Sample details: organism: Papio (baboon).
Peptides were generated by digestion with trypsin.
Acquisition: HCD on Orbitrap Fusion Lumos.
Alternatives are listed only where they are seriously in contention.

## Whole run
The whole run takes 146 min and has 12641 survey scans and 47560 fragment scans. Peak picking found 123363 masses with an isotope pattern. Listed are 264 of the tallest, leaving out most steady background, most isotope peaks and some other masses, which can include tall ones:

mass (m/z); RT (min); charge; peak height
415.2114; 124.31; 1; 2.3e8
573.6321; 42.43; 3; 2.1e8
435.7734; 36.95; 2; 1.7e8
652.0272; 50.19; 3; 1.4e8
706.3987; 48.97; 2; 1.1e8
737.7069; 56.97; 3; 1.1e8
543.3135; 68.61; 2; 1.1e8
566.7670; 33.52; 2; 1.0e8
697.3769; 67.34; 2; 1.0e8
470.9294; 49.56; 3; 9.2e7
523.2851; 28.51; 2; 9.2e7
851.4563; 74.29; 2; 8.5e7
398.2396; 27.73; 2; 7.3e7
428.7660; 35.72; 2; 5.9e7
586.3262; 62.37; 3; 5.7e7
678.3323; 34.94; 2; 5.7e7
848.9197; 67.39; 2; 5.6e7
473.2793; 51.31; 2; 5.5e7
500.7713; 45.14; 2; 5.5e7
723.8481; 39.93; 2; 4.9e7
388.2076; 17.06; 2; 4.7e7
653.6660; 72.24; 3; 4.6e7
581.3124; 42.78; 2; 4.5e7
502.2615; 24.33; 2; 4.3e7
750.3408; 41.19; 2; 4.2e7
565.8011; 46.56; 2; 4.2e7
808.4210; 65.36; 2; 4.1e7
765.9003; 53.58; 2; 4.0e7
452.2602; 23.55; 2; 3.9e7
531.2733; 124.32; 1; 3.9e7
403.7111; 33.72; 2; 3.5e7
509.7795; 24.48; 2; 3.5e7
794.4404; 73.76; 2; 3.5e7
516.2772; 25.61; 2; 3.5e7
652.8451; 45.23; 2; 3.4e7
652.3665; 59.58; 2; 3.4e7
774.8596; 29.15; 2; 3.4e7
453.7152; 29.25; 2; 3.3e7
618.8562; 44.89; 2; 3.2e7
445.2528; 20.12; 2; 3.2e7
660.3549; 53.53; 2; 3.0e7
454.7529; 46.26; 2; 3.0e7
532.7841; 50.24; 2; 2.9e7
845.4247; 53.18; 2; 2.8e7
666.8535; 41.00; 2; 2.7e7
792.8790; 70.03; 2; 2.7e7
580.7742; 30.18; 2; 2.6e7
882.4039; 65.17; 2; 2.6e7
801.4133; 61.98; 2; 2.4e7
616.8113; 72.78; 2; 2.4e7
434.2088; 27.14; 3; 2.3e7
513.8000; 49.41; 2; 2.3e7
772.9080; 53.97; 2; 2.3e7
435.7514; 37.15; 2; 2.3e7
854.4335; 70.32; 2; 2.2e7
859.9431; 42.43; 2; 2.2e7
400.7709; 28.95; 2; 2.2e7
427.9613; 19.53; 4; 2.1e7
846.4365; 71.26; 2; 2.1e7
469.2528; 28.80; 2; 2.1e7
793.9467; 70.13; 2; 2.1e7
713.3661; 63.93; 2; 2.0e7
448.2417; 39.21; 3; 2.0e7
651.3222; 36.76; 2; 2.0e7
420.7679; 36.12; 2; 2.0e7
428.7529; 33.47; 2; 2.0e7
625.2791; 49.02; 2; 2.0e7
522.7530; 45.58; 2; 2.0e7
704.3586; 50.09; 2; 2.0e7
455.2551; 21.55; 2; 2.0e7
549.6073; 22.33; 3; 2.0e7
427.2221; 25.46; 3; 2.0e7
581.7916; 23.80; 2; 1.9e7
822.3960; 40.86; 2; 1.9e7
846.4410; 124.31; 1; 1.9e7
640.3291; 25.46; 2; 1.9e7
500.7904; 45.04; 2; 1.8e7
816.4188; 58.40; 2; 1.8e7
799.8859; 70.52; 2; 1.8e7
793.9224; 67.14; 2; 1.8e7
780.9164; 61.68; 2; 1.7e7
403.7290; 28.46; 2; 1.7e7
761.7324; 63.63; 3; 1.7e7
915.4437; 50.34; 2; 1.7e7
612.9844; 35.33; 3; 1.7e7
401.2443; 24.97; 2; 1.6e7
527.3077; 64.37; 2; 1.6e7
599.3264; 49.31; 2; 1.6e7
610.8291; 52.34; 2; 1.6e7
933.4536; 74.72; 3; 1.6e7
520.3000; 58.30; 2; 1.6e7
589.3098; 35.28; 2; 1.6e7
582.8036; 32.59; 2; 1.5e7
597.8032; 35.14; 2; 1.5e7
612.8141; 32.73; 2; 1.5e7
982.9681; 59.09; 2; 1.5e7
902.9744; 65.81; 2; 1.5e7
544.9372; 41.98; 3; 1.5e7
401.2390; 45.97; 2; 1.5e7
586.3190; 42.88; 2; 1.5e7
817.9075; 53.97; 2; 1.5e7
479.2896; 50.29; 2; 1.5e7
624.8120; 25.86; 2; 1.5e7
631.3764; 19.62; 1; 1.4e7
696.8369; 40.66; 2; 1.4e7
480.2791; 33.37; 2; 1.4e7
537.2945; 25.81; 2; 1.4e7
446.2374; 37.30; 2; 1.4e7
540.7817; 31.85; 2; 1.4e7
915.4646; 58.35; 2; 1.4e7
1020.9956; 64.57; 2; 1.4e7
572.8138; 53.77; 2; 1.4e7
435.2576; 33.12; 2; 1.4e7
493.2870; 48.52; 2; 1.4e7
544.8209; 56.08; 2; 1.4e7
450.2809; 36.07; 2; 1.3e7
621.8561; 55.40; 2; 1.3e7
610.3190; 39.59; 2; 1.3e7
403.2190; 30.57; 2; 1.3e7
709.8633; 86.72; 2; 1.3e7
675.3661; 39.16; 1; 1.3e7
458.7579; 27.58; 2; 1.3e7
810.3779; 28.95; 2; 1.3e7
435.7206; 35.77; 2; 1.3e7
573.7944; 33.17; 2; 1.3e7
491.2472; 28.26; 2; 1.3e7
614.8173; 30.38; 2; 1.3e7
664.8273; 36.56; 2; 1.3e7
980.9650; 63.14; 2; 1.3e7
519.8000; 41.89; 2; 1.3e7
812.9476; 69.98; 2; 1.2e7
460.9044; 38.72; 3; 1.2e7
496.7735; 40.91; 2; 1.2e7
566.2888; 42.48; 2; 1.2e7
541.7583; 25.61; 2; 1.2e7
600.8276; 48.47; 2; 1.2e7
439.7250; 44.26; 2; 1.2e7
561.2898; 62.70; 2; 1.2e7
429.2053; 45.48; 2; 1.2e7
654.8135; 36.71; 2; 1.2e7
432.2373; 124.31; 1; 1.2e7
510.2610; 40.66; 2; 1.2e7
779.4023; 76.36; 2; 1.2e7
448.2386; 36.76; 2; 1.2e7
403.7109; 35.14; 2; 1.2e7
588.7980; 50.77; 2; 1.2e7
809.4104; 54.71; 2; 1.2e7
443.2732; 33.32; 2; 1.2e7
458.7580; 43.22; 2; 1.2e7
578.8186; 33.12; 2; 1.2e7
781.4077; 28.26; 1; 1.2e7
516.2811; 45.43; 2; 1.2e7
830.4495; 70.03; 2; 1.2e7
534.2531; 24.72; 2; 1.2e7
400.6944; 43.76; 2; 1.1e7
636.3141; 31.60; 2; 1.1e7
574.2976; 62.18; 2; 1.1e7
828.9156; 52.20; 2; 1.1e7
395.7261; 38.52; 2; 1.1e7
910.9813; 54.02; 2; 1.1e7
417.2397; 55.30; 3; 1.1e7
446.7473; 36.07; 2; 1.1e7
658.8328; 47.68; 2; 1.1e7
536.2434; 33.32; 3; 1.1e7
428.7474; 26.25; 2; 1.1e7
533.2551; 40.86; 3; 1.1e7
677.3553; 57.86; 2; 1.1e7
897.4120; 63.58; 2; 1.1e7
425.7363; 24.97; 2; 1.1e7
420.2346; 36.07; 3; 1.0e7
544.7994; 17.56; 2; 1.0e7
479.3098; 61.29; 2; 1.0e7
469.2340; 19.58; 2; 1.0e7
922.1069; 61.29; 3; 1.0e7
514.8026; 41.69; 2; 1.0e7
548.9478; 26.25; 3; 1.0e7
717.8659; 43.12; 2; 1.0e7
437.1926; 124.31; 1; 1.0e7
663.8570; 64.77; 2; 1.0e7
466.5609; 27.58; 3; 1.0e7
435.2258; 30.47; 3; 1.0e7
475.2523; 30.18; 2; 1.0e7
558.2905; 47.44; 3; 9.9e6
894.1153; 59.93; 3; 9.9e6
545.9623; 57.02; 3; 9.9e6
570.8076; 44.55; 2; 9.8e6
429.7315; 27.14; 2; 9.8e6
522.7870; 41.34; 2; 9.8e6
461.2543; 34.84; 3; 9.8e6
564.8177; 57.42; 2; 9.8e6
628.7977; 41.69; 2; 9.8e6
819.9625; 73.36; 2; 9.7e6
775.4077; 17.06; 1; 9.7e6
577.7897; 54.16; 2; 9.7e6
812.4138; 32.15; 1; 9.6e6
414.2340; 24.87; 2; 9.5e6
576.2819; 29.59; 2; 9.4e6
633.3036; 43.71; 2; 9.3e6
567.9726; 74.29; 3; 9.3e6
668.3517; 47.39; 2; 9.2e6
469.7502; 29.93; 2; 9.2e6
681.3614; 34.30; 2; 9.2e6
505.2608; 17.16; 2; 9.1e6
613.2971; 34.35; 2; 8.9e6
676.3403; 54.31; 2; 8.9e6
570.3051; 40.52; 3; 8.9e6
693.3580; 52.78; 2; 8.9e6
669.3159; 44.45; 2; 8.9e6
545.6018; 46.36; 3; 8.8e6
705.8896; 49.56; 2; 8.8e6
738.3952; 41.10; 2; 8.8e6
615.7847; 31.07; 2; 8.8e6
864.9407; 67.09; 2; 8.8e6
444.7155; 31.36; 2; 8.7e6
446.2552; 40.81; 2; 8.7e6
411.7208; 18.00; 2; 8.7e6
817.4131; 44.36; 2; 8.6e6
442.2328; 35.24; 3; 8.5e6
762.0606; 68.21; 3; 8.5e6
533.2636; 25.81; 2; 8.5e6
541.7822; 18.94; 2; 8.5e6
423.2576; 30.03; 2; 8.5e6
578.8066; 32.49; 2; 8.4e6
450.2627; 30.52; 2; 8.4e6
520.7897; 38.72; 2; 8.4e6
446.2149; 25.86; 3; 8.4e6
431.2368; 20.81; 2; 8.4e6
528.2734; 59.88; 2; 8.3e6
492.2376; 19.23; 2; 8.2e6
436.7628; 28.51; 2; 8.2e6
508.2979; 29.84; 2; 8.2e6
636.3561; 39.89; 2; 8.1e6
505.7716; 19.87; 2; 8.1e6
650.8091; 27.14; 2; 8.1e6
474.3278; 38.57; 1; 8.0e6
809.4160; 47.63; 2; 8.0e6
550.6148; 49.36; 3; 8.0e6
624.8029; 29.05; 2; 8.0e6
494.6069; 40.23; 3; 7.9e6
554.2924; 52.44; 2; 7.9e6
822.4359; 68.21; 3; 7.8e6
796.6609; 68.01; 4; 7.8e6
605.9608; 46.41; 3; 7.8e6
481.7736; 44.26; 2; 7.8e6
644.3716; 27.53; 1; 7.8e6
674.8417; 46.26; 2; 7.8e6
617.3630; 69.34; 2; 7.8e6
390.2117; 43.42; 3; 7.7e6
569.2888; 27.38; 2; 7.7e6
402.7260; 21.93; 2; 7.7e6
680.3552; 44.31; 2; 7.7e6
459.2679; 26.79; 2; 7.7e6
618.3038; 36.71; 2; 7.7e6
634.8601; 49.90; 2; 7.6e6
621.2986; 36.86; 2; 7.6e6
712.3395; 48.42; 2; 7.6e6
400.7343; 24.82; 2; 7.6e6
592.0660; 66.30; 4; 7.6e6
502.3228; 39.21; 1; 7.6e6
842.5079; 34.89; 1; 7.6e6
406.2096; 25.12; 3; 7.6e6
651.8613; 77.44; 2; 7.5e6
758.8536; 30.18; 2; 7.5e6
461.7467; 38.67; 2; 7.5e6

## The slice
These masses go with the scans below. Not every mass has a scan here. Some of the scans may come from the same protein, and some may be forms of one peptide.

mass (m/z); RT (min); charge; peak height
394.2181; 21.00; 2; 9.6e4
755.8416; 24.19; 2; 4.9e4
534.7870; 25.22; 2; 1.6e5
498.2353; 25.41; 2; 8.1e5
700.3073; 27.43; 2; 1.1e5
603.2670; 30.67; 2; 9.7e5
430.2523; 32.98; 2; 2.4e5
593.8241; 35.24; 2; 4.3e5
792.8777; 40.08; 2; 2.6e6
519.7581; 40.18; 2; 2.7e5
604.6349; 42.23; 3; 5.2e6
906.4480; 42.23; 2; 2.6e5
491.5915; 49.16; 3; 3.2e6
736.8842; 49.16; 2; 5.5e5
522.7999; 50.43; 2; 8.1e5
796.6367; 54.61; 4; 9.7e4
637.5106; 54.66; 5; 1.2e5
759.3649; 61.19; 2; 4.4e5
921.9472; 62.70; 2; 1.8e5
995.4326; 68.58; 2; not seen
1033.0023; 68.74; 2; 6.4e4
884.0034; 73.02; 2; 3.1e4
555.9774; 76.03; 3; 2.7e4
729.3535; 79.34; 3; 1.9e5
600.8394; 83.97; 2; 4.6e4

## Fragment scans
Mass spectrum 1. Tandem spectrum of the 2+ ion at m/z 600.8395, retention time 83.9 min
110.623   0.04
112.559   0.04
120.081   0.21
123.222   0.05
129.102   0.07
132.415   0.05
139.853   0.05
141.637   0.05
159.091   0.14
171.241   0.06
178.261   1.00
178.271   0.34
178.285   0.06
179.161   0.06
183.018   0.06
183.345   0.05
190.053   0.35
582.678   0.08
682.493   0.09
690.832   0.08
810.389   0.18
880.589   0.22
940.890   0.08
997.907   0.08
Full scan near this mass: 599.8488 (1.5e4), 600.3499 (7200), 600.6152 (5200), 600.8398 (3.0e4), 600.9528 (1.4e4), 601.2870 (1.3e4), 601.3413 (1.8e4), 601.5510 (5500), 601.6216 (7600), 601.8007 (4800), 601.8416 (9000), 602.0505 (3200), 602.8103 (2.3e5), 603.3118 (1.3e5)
Matched peaks: 682.493 y6 | 880.589 y8 +PT | 190.053 b1 +(+42.01)-M(+15.99) | 129.102 y1-H2O | 810.389 b7-H2O
Rank 1: (+42.01)-M(+15.99)MPTPVILLK
ID confidence: leaning, 80%
Runners-up: (+42.01)-MM(+15.99)PTPVILLK, doubtful, 10%
Localization is not certain.

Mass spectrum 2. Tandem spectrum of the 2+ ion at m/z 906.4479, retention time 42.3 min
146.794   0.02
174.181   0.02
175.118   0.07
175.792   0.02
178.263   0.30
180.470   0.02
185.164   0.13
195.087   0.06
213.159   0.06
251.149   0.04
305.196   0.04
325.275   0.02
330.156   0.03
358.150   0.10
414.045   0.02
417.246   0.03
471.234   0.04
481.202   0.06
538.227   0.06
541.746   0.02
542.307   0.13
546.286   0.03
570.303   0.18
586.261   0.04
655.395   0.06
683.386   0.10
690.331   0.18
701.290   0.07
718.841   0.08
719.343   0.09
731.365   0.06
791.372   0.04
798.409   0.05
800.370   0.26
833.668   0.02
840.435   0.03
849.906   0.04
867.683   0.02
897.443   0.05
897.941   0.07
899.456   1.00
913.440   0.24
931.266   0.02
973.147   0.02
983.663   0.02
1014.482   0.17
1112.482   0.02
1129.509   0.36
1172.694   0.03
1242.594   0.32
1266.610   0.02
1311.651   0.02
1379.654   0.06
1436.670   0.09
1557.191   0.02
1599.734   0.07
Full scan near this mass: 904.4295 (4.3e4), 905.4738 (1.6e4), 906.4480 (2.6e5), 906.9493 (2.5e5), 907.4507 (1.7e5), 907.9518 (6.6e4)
Matched peaks: 175.118 y1 +R | 417.246 y3 +IE | 546.286 y4 +E | 731.365 y6 +GQ | 899.456 y8 +PA | 1014.482 y9 +D | 1129.509 y10 +D | 1242.594 y11 +L | 1379.654 y12 +H | 690.331 y12^2 | 1436.670 y13 +G | 718.841 y13^2 | 1599.734 y14 +Y | 800.370 y14^2 | 849.906 y15^2 +V | 213.159 b2 +IV | 570.303 b5 +YGH | 683.386 b6 +L | 798.409 b7 +D | 913.440 b8 +D | 1266.610 b12 | 1112.482 y10-NH3 | 791.372 y14-H2O^2 | 185.164 a2 | 542.307 a5 | 655.395 a6 | 897.443 parent-H2O^2 | 897.941 parent-NH3^2 | 195.087 int GH | 251.149 int HL | 358.150 int YGH | 471.234 int YGHL | 481.202 int HLDD | 719.343 y13^2+i
Rank 1: IVYGHLDDPAGQEIER
ID confidence: confident, 99%

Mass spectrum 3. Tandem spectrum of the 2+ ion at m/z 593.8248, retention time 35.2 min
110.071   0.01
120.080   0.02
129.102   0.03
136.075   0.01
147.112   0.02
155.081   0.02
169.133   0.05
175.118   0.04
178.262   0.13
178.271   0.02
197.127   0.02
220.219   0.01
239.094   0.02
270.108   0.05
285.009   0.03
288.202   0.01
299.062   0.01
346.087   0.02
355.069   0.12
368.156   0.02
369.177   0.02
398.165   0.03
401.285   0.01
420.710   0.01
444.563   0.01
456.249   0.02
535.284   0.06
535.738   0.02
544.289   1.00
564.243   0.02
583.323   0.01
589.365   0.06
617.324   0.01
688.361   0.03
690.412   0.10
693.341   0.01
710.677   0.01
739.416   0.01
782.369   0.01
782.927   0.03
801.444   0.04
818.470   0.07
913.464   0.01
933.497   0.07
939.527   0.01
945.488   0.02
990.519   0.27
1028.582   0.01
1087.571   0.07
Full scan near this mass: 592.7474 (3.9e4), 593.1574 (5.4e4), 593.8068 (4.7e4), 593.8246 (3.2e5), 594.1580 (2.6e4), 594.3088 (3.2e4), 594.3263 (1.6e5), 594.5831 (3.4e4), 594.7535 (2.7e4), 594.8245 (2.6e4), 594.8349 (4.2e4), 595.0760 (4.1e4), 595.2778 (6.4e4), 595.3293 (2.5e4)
Matched peaks: 175.118 y1 +R | 288.202 y2 +I | 401.285 y3 +I | 589.365 y5 +ST | 690.412 y6 +T | 818.470 y7 +Q | 933.497 y8 +D | 990.519 y9 +G | 1087.571 y10 +P | 544.289 y10^2 | 197.127 b2 +VP | 369.177 b4 +GD | 801.444 y7-NH3 | 535.284 y10-H2O^2 | 169.133 a2 | 155.081 int PG | 270.108 int PGD | 398.165 int PGDQ
Rank 1: VPGDQTSTIIR
ID confidence: confident, 99%

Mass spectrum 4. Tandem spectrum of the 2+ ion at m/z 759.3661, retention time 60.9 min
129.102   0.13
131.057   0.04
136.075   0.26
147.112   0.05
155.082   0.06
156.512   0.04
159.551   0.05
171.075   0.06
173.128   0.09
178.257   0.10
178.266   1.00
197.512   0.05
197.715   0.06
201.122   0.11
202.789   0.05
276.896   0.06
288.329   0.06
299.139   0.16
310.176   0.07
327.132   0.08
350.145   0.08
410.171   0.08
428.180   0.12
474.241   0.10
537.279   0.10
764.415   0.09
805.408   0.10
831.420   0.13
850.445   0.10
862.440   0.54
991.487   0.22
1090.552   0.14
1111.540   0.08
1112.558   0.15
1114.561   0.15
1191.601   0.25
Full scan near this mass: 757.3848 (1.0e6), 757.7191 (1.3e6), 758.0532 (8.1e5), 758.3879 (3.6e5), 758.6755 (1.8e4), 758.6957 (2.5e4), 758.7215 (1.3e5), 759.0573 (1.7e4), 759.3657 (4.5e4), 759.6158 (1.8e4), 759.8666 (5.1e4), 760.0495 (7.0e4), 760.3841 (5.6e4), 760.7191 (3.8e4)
Matched peaks: 537.279 y5 | 862.440 y8 +PLD | 991.487 y9 +E | 1090.552 y10 +V | 1191.601 y11 +T | 327.132 b2 +YY | 428.180 b3 +T | 410.171 b3-H2O | 299.139 a2 | 136.075 imm. Y
Rank 1: YYTVEPLDFGGTR
ID confidence: fairly confident, 90%

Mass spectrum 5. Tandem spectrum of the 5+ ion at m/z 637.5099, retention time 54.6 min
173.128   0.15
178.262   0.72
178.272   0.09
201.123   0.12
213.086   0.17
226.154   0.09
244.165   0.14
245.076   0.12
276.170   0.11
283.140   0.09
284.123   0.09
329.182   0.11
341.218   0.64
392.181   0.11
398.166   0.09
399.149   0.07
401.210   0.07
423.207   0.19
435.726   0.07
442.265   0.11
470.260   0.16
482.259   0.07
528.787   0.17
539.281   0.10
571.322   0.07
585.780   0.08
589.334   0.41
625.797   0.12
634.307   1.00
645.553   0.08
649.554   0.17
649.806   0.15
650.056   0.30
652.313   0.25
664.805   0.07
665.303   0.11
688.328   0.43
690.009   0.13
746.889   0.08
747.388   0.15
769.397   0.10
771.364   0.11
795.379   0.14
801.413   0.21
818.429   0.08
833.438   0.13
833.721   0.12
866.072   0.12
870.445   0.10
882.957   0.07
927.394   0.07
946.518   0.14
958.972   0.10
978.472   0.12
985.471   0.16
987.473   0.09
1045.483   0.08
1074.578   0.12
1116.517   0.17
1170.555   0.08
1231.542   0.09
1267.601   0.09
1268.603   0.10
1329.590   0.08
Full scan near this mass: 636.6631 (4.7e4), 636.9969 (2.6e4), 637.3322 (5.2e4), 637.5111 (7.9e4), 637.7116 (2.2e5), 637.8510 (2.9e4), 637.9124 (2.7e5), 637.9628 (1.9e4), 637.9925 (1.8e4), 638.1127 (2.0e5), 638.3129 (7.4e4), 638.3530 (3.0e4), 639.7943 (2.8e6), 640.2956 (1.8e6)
Matched peaks: 244.165 y2 +PK | 341.218 y3 +P | 769.397 y6 +YQH | 870.445 y7 +T | 435.726 y7^2 | 985.471 y8 +D | 1170.555 y10 +GQ | 585.780 y10^2 | 1267.601 y11 +P | 634.307 y11^2 | 423.207 y11^3 | 652.313 y17^3 | 690.009 y18^3 +L | 771.364 y20^3 +DE | 276.170 b2 +FK | 589.334 b5 +LEA | 801.413 b7 +PD | 401.210 b7^2 | 987.473 b9 +AD | 1116.517 b10 +E | 958.972 b17^2 | 226.154 y2-H2O | 625.797 y11-NH3^2 | 571.322 b5-H2O | 213.086 int PD | 245.076 int DE | 283.140 int PGQ | 284.123 int APD | 329.182 int KAE | 398.166 int DPGQ | 399.149 int PDAD | 442.265 int KLEA | 688.328 int PKAEFD | 1268.603 y11+i
Rank 1: FKLEAPDADELPKAEFDPGQDTYQHPPK
ID confidence: confident, 99%

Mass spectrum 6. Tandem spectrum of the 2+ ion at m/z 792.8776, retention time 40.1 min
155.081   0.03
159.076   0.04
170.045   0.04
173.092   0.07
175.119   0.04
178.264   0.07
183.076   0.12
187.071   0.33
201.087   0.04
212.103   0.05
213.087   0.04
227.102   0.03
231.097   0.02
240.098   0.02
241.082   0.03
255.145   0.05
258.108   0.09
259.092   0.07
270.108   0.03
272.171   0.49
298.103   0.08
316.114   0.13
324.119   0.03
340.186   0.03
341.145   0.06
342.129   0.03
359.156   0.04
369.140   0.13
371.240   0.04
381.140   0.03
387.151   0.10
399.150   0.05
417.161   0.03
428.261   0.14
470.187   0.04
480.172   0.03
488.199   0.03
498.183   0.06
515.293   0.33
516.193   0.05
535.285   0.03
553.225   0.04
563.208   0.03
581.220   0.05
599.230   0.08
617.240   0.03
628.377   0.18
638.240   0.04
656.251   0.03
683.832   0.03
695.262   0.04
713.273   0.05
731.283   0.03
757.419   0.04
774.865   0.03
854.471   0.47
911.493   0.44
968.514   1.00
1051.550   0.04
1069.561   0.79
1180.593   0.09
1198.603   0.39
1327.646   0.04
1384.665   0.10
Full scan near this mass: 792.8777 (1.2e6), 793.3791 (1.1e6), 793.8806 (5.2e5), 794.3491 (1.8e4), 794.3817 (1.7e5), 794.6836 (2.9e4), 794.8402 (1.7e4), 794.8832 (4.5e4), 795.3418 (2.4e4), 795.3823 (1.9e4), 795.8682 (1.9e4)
Matched peaks: 175.119 y1 +R | 272.171 y2 +P | 371.240 y3 +V | 428.261 y4 +G | 515.293 y5 +S | 628.377 y6 +L | 757.419 y7 +E | 854.471 y8 +P | 911.493 y9 +G | 968.514 y10 +G | 1069.561 y11 +T | 535.285 y11^2 | 1198.603 y12 +E | 1327.646 y13 +E | 1384.665 y14 +G | 201.087 b2 +EA | 258.108 b3 +G | 387.151 b4 +E | 516.193 b5 +E | 617.240 b6 +T | 731.283 b8 +GG | 255.145 y2-NH3 | 1051.550 y11-H2O | 1180.593 y12-H2O | 683.832 y14-H2O^2 | 183.076 b2-H2O | 240.098 b3-H2O | 369.140 b4-H2O | 498.183 b5-H2O | 599.230 b6-H2O | 656.251 b7-H2O | 713.273 b8-H2O | 173.092 a2 | 359.156 a4 | 488.199 a5 | 155.081 int GP | 159.076 int TG | 187.071 int GE | 212.103 int GGP | 213.087 int ET-H2O | 227.102 int PE | 231.097 int ET | 241.082 int EE-H2O | 259.092 int EE | 298.103 int GEE-H2O | 316.114 int GEE | 340.186 int PEL | 341.145 int GGPE | 417.161 int GEET
Rank 1: EAGEETGGPELSGVPR
ID confidence: confident, 99%

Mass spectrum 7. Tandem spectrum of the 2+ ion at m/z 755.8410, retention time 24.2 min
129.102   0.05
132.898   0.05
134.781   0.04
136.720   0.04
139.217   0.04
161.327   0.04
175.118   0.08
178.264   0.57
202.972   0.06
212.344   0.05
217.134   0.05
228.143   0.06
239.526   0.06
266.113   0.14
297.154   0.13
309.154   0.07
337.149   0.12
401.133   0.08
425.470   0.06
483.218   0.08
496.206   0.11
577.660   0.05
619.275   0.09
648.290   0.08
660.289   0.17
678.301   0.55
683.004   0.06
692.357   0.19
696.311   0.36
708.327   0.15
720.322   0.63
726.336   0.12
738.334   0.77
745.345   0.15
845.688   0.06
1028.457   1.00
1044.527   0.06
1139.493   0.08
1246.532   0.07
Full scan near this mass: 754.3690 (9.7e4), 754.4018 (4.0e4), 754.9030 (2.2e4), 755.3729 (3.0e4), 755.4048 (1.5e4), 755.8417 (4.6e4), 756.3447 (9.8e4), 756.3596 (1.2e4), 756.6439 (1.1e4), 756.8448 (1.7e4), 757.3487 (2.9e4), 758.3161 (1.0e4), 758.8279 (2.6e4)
Matched peaks: 175.118 y1 +R | 648.290 y6 | 745.345 y7 +P | 1028.457 y10 +PGE | 483.218 b5 | 1139.493 y11-NH3 | 266.113 b3-H2O | 337.149 b4-H2O | 619.275 b7-H2O | 297.154 int PAQ
Rank 1: EGPAQPGEPEAEGSR
ID confidence: fairly confident, 90%

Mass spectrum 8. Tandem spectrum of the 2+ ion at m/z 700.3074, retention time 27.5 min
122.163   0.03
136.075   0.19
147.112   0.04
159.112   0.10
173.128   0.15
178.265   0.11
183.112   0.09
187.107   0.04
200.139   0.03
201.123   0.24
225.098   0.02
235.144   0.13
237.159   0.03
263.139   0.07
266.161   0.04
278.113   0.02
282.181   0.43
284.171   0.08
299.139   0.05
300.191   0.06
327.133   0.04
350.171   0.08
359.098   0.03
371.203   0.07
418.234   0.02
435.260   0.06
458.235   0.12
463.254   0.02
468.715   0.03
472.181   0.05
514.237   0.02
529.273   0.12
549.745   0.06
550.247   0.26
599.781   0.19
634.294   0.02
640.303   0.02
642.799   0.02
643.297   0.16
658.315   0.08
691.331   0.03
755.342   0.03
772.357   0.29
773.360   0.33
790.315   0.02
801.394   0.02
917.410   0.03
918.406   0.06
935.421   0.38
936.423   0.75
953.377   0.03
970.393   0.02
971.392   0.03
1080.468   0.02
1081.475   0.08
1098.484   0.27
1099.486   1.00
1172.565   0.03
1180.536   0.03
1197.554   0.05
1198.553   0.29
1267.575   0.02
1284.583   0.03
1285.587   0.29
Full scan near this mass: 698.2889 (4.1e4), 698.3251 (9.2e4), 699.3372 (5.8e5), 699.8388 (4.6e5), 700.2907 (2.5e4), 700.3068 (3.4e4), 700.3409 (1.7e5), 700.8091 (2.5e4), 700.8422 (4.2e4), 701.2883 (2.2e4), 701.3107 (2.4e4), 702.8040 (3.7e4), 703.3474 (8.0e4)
Matched peaks: -
Rank 1: unknown

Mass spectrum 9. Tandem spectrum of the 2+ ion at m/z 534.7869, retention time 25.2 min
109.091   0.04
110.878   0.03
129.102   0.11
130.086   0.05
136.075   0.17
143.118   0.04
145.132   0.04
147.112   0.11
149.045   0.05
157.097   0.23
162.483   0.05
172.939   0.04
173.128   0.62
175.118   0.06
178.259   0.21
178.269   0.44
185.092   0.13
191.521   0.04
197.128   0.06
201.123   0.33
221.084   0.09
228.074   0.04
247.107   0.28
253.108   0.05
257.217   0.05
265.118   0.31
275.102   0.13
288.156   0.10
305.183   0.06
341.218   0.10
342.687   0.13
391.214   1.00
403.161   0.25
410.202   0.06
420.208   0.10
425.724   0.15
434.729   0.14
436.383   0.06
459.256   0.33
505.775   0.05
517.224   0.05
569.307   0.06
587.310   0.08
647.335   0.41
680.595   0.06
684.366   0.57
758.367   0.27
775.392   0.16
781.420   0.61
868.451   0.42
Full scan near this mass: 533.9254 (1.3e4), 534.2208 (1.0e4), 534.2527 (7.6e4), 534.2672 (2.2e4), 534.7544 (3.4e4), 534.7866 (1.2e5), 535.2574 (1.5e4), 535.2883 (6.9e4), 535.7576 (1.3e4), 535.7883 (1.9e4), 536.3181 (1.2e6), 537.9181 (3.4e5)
Matched peaks: 147.112 y1 +K | 459.256 y4 +PQS | 587.310 y5 +Q | 684.366 y6 +P | 342.687 y6^2 | 781.420 y7 +P | 391.214 y7^2 | 868.451 y8 +S | 434.729 y8^2 | 201.123 b2 +SL | 288.156 b3 +S | 129.102 y1-H2O | 130.086 y1-NH3 | 569.307 y5-H2O | 425.724 y8-H2O^2 | 173.128 a2 | 157.097 int SP-CO | 185.092 int SP | 410.202 int SPPQ
Rank 1: SLSPPQPQSK
ID confidence: confident, 99%
Probable second peptide in the scan: EYQLNDSAK [z=2] - 305.183 y3 | 420.208 y4 | 647.335 y6 | 775.392 y7

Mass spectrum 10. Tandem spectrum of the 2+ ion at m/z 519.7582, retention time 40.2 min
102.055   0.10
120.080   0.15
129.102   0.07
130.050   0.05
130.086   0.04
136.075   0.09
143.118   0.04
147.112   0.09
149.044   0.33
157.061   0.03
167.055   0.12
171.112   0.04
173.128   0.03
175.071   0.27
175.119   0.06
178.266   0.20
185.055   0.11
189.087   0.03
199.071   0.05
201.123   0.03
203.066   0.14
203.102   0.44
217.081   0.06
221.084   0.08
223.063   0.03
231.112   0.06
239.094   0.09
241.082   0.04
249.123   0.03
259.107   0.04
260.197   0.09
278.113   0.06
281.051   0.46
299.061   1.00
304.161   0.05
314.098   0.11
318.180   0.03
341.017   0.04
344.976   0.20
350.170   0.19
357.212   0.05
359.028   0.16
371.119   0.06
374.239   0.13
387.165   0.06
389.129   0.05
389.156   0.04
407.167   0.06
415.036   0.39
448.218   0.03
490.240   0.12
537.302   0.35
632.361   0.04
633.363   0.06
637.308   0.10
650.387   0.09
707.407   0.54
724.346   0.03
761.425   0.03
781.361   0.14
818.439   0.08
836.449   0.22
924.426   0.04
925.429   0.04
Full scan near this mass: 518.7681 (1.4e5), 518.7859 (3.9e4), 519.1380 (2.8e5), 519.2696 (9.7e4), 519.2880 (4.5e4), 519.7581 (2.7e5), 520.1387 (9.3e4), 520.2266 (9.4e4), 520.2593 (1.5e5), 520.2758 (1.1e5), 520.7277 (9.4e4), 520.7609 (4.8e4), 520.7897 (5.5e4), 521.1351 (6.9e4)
Matched peaks: 147.112 y1 +K | 260.197 y2 +L | 374.239 y3 +N | 537.302 y4 +Y | 650.387 y5 +I | 707.407 y6 +G | 836.449 y7 +E | 203.066 b2 +DS | 389.129 b4 +EG | 129.102 y1-H2O | 130.086 y1-NH3 | 357.212 y3-NH3 | 633.363 y5-NH3 | 818.439 y7-H2O | 185.055 b2-H2O | 314.098 b3-H2O | 371.119 b4-H2O | 175.071 a2 | 448.218 int GIYN | 102.055 imm. E | 136.075 imm. Y
Rank 1: DSEGIYNLK
ID confidence: confident, 99%

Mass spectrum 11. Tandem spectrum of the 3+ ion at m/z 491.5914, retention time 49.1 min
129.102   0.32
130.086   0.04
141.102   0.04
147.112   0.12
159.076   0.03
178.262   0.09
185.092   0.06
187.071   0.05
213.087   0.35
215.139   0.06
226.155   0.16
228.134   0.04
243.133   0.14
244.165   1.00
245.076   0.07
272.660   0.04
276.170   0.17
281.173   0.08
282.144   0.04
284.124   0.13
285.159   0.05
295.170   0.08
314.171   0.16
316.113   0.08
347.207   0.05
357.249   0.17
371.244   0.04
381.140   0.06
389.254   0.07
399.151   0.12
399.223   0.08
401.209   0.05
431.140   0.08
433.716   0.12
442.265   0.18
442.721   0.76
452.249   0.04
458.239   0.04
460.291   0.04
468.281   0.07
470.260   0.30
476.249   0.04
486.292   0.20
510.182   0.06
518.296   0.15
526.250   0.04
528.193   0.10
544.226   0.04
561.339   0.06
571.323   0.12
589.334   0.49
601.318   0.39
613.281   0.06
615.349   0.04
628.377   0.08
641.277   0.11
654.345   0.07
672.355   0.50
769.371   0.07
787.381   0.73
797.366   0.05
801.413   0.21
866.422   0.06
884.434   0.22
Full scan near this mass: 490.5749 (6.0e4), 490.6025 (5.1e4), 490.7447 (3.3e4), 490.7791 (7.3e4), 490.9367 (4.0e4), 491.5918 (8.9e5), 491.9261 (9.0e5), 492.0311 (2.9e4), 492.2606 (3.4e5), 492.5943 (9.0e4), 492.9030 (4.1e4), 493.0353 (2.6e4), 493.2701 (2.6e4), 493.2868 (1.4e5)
Relative to scan 5, this peptide measures about 1710.76 Da lighter. The peaks in common include that scan's b2, b5, b7, b7^2 and y2.
Matched peaks: 147.112 y1 +K | 244.165 y2 +P | 357.249 y3 +L | 486.292 y4 +E | 601.318 y5 +D | 672.355 y6 +A | 787.381 y7 +D | 884.434 y8 +P | 442.721 y8^2 | 276.170 b2 +FK | 389.254 b3 +L | 518.296 b4 +E | 589.334 b5 +A | 295.170 b5^2 | 801.413 b7 +PD | 401.209 b7^2 | 129.102 y1-H2O | 130.086 y1-NH3 | 226.155 y2-H2O | 468.281 y4-H2O | 654.345 y6-H2O | 769.371 y7-H2O | 866.422 y8-H2O | 433.716 y8-H2O^2 | 371.244 b3-H2O | 571.323 b5-H2O | 561.339 a5 | 159.076 int DA-CO | 185.092 int PD-CO | 187.071 int DA | 213.087 int PD | 215.139 int LE-CO | 243.133 int LE | 245.076 int DE | 284.124 int APD | 314.171 int LEA | 316.113 int ADE | 399.151 int PDAD | 431.140 int DADE | 442.265 int KLEA | 528.193 int PDADE | 641.277 int PDADEL
Rank 1: FKLEAPDADELPK
ID confidence: confident, 99%

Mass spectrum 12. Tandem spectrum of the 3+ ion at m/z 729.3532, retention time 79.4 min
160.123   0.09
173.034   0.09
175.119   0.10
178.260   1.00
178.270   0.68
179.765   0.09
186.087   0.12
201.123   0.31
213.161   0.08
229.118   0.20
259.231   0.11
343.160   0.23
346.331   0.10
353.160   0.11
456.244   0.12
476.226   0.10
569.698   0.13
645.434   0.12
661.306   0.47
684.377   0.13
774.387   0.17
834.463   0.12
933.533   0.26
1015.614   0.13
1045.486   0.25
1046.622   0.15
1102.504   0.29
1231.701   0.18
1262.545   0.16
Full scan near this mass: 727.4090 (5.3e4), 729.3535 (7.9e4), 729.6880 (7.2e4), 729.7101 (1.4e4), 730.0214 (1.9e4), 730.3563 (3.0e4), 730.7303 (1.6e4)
Matched peaks: 175.119 y1 +R | 476.226 y3 +WD | 661.306 y5 +GQ | 774.387 y6 +I | 1045.486 y8 +PC(+71.04) | 1102.504 y9 +G | 1262.545 y10 +C(+57.02) | 229.118 b2 +DL | 343.160 b4 +GG | 456.244 b5 +I | 201.123 a2
Rank 1: DLGGIVLANAC(+57.02)GPC(+71.04)IGQWDR
ID confidence: leaning, 75%

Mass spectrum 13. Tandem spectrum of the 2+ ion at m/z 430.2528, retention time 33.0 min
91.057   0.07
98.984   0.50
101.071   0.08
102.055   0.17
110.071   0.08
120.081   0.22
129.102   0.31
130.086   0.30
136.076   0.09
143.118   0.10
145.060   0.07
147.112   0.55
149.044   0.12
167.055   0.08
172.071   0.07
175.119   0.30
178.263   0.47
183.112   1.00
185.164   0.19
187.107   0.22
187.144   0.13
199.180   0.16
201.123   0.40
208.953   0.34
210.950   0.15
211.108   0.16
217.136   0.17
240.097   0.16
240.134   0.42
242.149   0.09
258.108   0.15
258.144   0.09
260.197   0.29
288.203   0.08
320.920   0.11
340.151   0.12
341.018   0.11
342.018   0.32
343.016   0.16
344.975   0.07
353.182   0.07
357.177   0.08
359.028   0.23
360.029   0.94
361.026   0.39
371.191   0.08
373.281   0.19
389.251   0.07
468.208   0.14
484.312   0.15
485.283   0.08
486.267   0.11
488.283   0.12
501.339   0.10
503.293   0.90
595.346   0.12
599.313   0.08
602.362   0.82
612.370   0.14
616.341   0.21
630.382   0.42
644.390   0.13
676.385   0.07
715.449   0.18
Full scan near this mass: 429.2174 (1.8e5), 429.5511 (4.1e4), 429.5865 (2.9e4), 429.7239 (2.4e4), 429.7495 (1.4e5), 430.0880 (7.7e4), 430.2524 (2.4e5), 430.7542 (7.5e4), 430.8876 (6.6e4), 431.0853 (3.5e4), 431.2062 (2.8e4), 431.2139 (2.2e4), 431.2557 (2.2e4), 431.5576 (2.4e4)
Matched peaks: 175.119 y1 +R | 288.203 y2 +L | 389.251 y3 +T | 503.293 y4 +N | 602.362 y5 +V | 715.449 y6 +L | 145.060 b2 +GS | 258.144 b3 +L | 485.283 y4-H2O | 486.267 y4-NH3 | 240.134 b3-H2O
Rank 1: GSLVNTLR
ID confidence: confident, 99%

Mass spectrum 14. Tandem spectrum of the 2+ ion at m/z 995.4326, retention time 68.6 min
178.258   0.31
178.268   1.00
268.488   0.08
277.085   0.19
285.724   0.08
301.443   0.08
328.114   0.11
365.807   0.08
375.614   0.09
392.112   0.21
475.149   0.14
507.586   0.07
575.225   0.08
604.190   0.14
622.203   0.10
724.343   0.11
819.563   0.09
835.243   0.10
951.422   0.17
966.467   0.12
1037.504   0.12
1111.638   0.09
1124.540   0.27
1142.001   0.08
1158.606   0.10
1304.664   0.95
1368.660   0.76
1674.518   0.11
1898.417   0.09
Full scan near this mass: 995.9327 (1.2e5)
Matched peaks: 724.343 y6 | 966.467 y8 +EL | 1037.504 y9 +A | 1124.540 y10 +S | 1368.660 y12 +PF | 277.085 b2 +M(+15.99)E | 392.112 b3 +D | 622.203 b5 +TE | 1304.664 y12-CH4SO | 328.114 b3-CH4SO | 475.149 b4-H2O | 604.190 b5-H2O
Rank 1: M(+15.99)EDTEPFSAELLSAM(+15.99)MR
ID confidence: tentative, 45%
Runners-up: M(+15.99)EDTEPFSAELLSAMM(+15.99)R, tentative, 40%
Localization is not certain.

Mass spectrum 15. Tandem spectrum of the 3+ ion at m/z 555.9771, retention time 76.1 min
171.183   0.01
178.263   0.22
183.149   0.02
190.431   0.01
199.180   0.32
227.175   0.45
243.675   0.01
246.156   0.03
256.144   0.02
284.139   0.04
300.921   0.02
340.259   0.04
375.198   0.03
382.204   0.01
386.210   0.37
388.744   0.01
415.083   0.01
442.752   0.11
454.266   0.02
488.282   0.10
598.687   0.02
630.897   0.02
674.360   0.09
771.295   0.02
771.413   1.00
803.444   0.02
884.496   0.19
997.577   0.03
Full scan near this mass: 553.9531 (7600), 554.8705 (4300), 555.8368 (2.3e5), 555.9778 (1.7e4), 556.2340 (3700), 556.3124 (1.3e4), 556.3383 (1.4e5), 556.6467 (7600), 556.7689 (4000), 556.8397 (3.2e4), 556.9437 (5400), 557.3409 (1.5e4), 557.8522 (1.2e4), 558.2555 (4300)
Matched peaks: -
Rank 1: none found

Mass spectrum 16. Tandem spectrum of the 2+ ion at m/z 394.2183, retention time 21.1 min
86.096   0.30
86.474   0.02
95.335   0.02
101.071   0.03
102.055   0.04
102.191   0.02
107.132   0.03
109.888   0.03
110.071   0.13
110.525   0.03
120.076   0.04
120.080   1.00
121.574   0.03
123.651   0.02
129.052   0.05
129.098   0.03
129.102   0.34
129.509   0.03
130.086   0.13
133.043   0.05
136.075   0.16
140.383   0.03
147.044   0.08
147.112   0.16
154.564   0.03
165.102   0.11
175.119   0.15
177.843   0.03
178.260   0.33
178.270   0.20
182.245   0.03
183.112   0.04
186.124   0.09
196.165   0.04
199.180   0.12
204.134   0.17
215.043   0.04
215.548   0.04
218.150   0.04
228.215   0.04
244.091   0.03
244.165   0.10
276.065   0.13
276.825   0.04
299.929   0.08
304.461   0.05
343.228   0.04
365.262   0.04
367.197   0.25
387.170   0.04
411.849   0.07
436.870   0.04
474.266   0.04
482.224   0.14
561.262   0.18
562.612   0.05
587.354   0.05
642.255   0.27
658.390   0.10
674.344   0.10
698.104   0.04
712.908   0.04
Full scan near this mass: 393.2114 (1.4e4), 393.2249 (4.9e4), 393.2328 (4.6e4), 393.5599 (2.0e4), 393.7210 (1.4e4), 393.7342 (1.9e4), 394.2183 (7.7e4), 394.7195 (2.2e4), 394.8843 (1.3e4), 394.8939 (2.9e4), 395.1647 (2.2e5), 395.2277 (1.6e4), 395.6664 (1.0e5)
Matched peaks: -
Rank 1: unknown

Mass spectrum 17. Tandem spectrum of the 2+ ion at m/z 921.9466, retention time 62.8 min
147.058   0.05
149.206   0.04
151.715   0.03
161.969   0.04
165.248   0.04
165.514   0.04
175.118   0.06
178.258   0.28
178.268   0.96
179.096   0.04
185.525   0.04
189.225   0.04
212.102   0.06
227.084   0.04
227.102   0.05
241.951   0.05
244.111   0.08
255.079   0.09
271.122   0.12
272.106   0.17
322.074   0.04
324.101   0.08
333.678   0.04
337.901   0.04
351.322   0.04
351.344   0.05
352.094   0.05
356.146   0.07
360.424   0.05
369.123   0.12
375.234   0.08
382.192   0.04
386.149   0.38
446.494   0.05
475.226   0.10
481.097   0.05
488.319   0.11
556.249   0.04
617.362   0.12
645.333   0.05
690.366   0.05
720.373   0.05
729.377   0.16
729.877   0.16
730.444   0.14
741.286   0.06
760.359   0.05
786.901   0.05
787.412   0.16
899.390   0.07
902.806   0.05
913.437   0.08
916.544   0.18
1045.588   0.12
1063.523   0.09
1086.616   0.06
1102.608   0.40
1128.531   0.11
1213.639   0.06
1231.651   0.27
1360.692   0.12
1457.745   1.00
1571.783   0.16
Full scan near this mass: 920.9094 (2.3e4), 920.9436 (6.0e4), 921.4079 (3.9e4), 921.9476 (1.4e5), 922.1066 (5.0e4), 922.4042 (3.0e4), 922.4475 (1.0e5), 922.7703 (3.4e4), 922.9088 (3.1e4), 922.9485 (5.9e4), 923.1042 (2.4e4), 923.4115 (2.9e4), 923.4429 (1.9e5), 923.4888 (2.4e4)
Matched peaks: 175.118 y1 +R | 375.234 y3 +SL | 488.319 y4 +L | 617.362 y5 +E | 730.444 y6 +L | 916.544 y8 +SV | 1045.588 y9 +E | 1102.608 y10 +G | 1231.651 y11 +E | 1360.692 y12 +E | 1457.745 y13 +P | 729.377 y13^2 | 1571.783 y14 +N | 272.106 b2 +C(+71.04)P | 386.149 b3 +N | 741.286 b6 +PEE | 1213.639 y11-H2O | 720.373 y13-H2O^2 | 369.123 b3-NH3 | 147.058 a1 | 244.111 a2 | 913.437 parent-NH3^2 | 212.102 int PN | 227.102 int PE | 356.146 int PEE | 729.877 y13^2+i
Rank 1: C(+71.04)PNPEEGESVLELSLR
ID confidence: leaning, 75%

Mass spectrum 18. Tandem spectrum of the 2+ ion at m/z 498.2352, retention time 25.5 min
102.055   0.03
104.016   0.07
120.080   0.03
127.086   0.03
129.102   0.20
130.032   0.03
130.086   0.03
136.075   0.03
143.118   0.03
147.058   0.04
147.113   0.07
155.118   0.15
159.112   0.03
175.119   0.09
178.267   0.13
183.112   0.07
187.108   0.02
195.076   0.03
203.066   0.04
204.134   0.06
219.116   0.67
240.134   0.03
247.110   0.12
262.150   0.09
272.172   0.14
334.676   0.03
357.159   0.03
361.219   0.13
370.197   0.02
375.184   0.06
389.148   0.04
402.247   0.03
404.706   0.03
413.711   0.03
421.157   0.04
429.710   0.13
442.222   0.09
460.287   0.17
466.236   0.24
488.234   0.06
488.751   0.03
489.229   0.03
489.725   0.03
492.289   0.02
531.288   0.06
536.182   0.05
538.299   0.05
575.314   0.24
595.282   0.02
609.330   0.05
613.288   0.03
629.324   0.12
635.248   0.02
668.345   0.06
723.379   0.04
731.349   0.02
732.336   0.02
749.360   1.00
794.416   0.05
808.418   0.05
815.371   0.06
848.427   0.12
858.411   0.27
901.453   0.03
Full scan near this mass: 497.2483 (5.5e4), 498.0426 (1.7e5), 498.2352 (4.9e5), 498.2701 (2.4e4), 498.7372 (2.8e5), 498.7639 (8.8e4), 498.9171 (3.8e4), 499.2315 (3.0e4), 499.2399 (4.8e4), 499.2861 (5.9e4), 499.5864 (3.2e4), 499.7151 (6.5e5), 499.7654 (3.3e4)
Matched peaks: 175.119 y1 +R | 262.150 y2 +S | 361.219 y3 +V | 460.287 y4 +V | 575.314 y5 +D | 749.360 y6 +C(+71.04) | 375.184 y6^2 | 848.427 y7 +V | 247.110 b2 +M(+15.99)V | 421.157 b3 +C(+71.04) | 536.182 b4 +D | 635.248 b5 +V | 731.349 y6-H2O | 732.336 y6-NH3 | 183.112 b2-CH4SO | 357.159 b3-CH4SO | 219.116 a2 | 466.236 parent-CH4SO^2 | 489.229 parent-H2O^2 | 489.725 parent-NH3^2 | 159.112 int VS-CO | 187.108 int VS | 389.148 int VC(+71.04)D
Rank 1: M(+15.99)VC(+71.04)DVVSR
ID confidence: fairly confident, 90%

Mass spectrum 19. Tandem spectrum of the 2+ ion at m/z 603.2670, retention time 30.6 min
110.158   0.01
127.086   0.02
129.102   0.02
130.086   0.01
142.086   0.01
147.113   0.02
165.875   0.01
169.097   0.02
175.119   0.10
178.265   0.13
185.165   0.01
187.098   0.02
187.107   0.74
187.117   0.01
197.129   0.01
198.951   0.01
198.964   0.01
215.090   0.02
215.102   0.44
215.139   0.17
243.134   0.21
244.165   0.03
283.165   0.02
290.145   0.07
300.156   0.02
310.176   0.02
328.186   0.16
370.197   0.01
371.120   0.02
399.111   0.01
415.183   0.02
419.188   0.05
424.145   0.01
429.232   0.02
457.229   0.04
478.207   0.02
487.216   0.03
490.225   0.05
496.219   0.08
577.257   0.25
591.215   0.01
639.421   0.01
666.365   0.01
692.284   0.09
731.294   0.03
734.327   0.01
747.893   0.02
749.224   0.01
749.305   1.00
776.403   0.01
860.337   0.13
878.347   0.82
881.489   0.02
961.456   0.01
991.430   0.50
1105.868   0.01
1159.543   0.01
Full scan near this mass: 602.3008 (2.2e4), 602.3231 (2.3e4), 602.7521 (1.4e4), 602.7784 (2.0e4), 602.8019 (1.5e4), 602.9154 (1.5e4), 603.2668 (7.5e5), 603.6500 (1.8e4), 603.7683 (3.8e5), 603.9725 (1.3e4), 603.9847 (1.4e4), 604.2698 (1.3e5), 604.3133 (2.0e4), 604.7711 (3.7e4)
Matched peaks: 175.119 y1 +R | 290.145 y2 +D | 419.188 y3 +E | 490.225 y4 +A | 577.257 y5 +S | 692.284 y6 +D | 749.305 y7 +G | 878.347 y8 +E | 991.430 y9 +L | 496.219 y9^2 | 215.102 b2 +DV | 328.186 b3 +L | 457.229 b4 +E | 731.294 y7-H2O | 860.337 y8-H2O | 487.216 y9-H2O^2 | 310.176 b3-H2O | 187.107 a2 | 429.232 a4 | 215.139 int LE-CO | 243.134 int LE | 300.156 int LEG | 415.183 int LEGD
Rank 1: DVLEGDSAEDR
ID confidence: confident, 99%

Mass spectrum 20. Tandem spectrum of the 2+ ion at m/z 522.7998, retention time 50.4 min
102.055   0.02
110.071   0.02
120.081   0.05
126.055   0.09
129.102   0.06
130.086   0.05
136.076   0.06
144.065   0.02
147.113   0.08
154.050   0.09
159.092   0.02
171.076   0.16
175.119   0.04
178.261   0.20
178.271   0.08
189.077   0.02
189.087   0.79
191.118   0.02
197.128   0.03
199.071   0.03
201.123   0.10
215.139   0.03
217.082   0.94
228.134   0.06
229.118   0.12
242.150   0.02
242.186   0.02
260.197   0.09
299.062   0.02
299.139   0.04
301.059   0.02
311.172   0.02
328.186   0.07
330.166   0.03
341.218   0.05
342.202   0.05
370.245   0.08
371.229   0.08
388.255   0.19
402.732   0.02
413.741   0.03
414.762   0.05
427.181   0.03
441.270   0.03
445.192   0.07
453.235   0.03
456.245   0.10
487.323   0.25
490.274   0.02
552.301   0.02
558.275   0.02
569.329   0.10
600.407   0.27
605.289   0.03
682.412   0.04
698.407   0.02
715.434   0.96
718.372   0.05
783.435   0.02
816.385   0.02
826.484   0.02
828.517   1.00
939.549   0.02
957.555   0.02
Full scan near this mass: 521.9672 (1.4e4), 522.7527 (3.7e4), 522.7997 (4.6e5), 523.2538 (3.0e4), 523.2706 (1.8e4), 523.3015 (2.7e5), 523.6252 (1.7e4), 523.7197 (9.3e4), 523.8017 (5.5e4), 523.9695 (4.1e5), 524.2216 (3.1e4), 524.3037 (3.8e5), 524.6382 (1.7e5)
Matched peaks: 147.113 y1 +K | 260.197 y2 +I | 388.255 y3 +Q | 487.323 y4 +V | 600.407 y5 +L | 715.434 y6 +D | 828.517 y7 +I | 414.762 y7^2 | 957.555 y8 +E | 217.082 b2 +SE | 330.166 b3 +I | 445.192 b4 +D | 558.275 b5 +L | 129.102 y1-H2O | 130.086 y1-NH3 | 242.186 y2-H2O | 370.245 y3-H2O | 371.229 y3-NH3 | 698.407 y6-NH3 | 939.549 y8-H2O | 199.071 b2-H2O | 427.181 b4-H2O | 189.087 a2 | 201.123 int ID-CO | 228.134 int VQ | 229.118 int ID | 242.150 int QI | 328.186 int DLV | 341.218 int LVQ | 342.202 int IDL | 441.270 int IDLV | 456.245 int DLVQ | 102.055 imm. E
Rank 1: SEIDLVQIK
ID confidence: confident, 99%

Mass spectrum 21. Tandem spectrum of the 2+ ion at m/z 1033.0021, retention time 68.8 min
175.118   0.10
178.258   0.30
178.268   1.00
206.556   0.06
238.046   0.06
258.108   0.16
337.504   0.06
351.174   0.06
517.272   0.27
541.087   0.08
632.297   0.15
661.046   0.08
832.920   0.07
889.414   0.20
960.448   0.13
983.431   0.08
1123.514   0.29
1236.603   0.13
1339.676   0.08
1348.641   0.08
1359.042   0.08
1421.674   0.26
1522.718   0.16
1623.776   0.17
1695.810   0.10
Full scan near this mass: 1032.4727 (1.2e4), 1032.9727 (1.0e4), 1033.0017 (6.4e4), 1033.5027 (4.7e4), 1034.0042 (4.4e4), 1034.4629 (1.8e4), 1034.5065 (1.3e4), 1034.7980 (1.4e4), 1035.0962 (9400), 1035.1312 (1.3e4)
Matched peaks: 175.118 y1 +R | 517.272 y5 | 632.297 y6 +D | 889.414 y8 +AW | 960.448 y9 +A | 1123.514 y10 +Y | 1236.603 y11 +L | 1421.674 y13 +GQ | 1522.718 y14 +T | 1623.776 y15 +T | 258.108 b3 +GAE
Rank 1: GAEIATTGQLYAAWDGGLDR
ID confidence: confident, 99%

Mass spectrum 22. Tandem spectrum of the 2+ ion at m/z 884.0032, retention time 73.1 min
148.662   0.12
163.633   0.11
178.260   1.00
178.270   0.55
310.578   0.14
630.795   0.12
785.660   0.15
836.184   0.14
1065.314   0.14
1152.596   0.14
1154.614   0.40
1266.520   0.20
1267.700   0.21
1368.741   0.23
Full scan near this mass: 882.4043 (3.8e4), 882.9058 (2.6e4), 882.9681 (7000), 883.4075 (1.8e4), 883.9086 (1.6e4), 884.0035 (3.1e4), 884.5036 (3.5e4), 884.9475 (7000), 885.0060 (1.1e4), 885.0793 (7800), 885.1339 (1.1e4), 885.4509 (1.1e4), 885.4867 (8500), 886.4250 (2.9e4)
Matched peaks: 1154.614 y11 | 1267.700 y12 +I | 1368.741 y13 +T
Rank 1: AILTTIGVLEEPLGNAR
ID confidence: tentative, 60%

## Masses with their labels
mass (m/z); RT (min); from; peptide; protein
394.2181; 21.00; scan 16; not assigned; -
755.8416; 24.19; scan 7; EGPAQPGEPEAEGSR; RIN1
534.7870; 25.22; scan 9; SLSPPQPQSK; BAIAP2
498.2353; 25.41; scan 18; M(+15.99)VC(+71.04)DVVSR; Guanine nucleotide-binding protein G(o) subunit alpha (A0A2I3MEU8)
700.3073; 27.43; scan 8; not assigned; -
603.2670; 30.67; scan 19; DVLEGDSAEDR; BCAN
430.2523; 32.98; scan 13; GSLVNTLR; ACSBG1
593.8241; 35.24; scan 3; VPGDQTSTIIR; TNC
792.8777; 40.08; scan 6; EAGEETGGPELSGVPR; BCAN
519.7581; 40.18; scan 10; DSEGIYNLK; CMBL
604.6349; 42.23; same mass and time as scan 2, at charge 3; IVYGHLDDPAGQEIER; ACO2
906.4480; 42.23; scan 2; IVYGHLDDPAGQEIER; ACO2
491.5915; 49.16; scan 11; FKLEAPDADELPK; ACO2
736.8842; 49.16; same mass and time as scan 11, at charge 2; FKLEAPDADELPK; ACO2
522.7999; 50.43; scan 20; SEIDLVQIK; ANXA7
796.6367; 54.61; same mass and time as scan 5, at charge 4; FKLEAPDADELPKAEFDPGQDTYQHPPK; ACO2
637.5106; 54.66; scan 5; FKLEAPDADELPKAEFDPGQDTYQHPPK; ACO2
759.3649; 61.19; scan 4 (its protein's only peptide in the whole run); YYTVEPLDFGGTR; HEXB (rests on one peptide)
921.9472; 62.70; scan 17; C(+71.04)PNPEEGESVLELSLR (uncertain); PGM2L1, if the peptide is right
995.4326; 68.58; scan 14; M(+15.99)EDTEPFSAELLSAM(+15.99)MR (site uncertain); Guanine nucleotide-binding protein G(o) subunit alpha (A0A2I3MEU8)
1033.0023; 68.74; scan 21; GAEIATTGQLYAAWDGGLDR; BCAN
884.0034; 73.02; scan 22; AILTTIGVLEEPLGNAR (uncertain); PPP6R2, if the peptide is right
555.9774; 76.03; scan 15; not assigned; -
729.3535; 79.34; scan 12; DLGGIVLANAC(+57.02)GPC(+71.04)IGQWDR (uncertain); ACO2, if the peptide is right
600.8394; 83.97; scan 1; (+42.01)-M(+15.99)MPTPVILLK (site uncertain); CCT7

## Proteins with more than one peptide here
- Scans 2, 5 and 11: 3 peptides of Aconitate hydratase, mitochondrial (ACO2, A0A096NKA9, Papio anubis). These scans cover residues 115-130 and 568-595 of its 826 residues. Scan 12 may belong here too.
- Scans 6, 19 and 21: 3 peptides of Brevican core protein (BCAN, A0A096NDK6, Papio anubis). These scans cover residues 68-78, 326-345 and 608-623 of its 962 residues.
- Scans 14 and 18: 2 peptides of Guanine nucleotide-binding protein G(o) subunit alpha (A0A2I3MEU8, Papio anubis). These scans cover residues 106-130 of its 354 residues.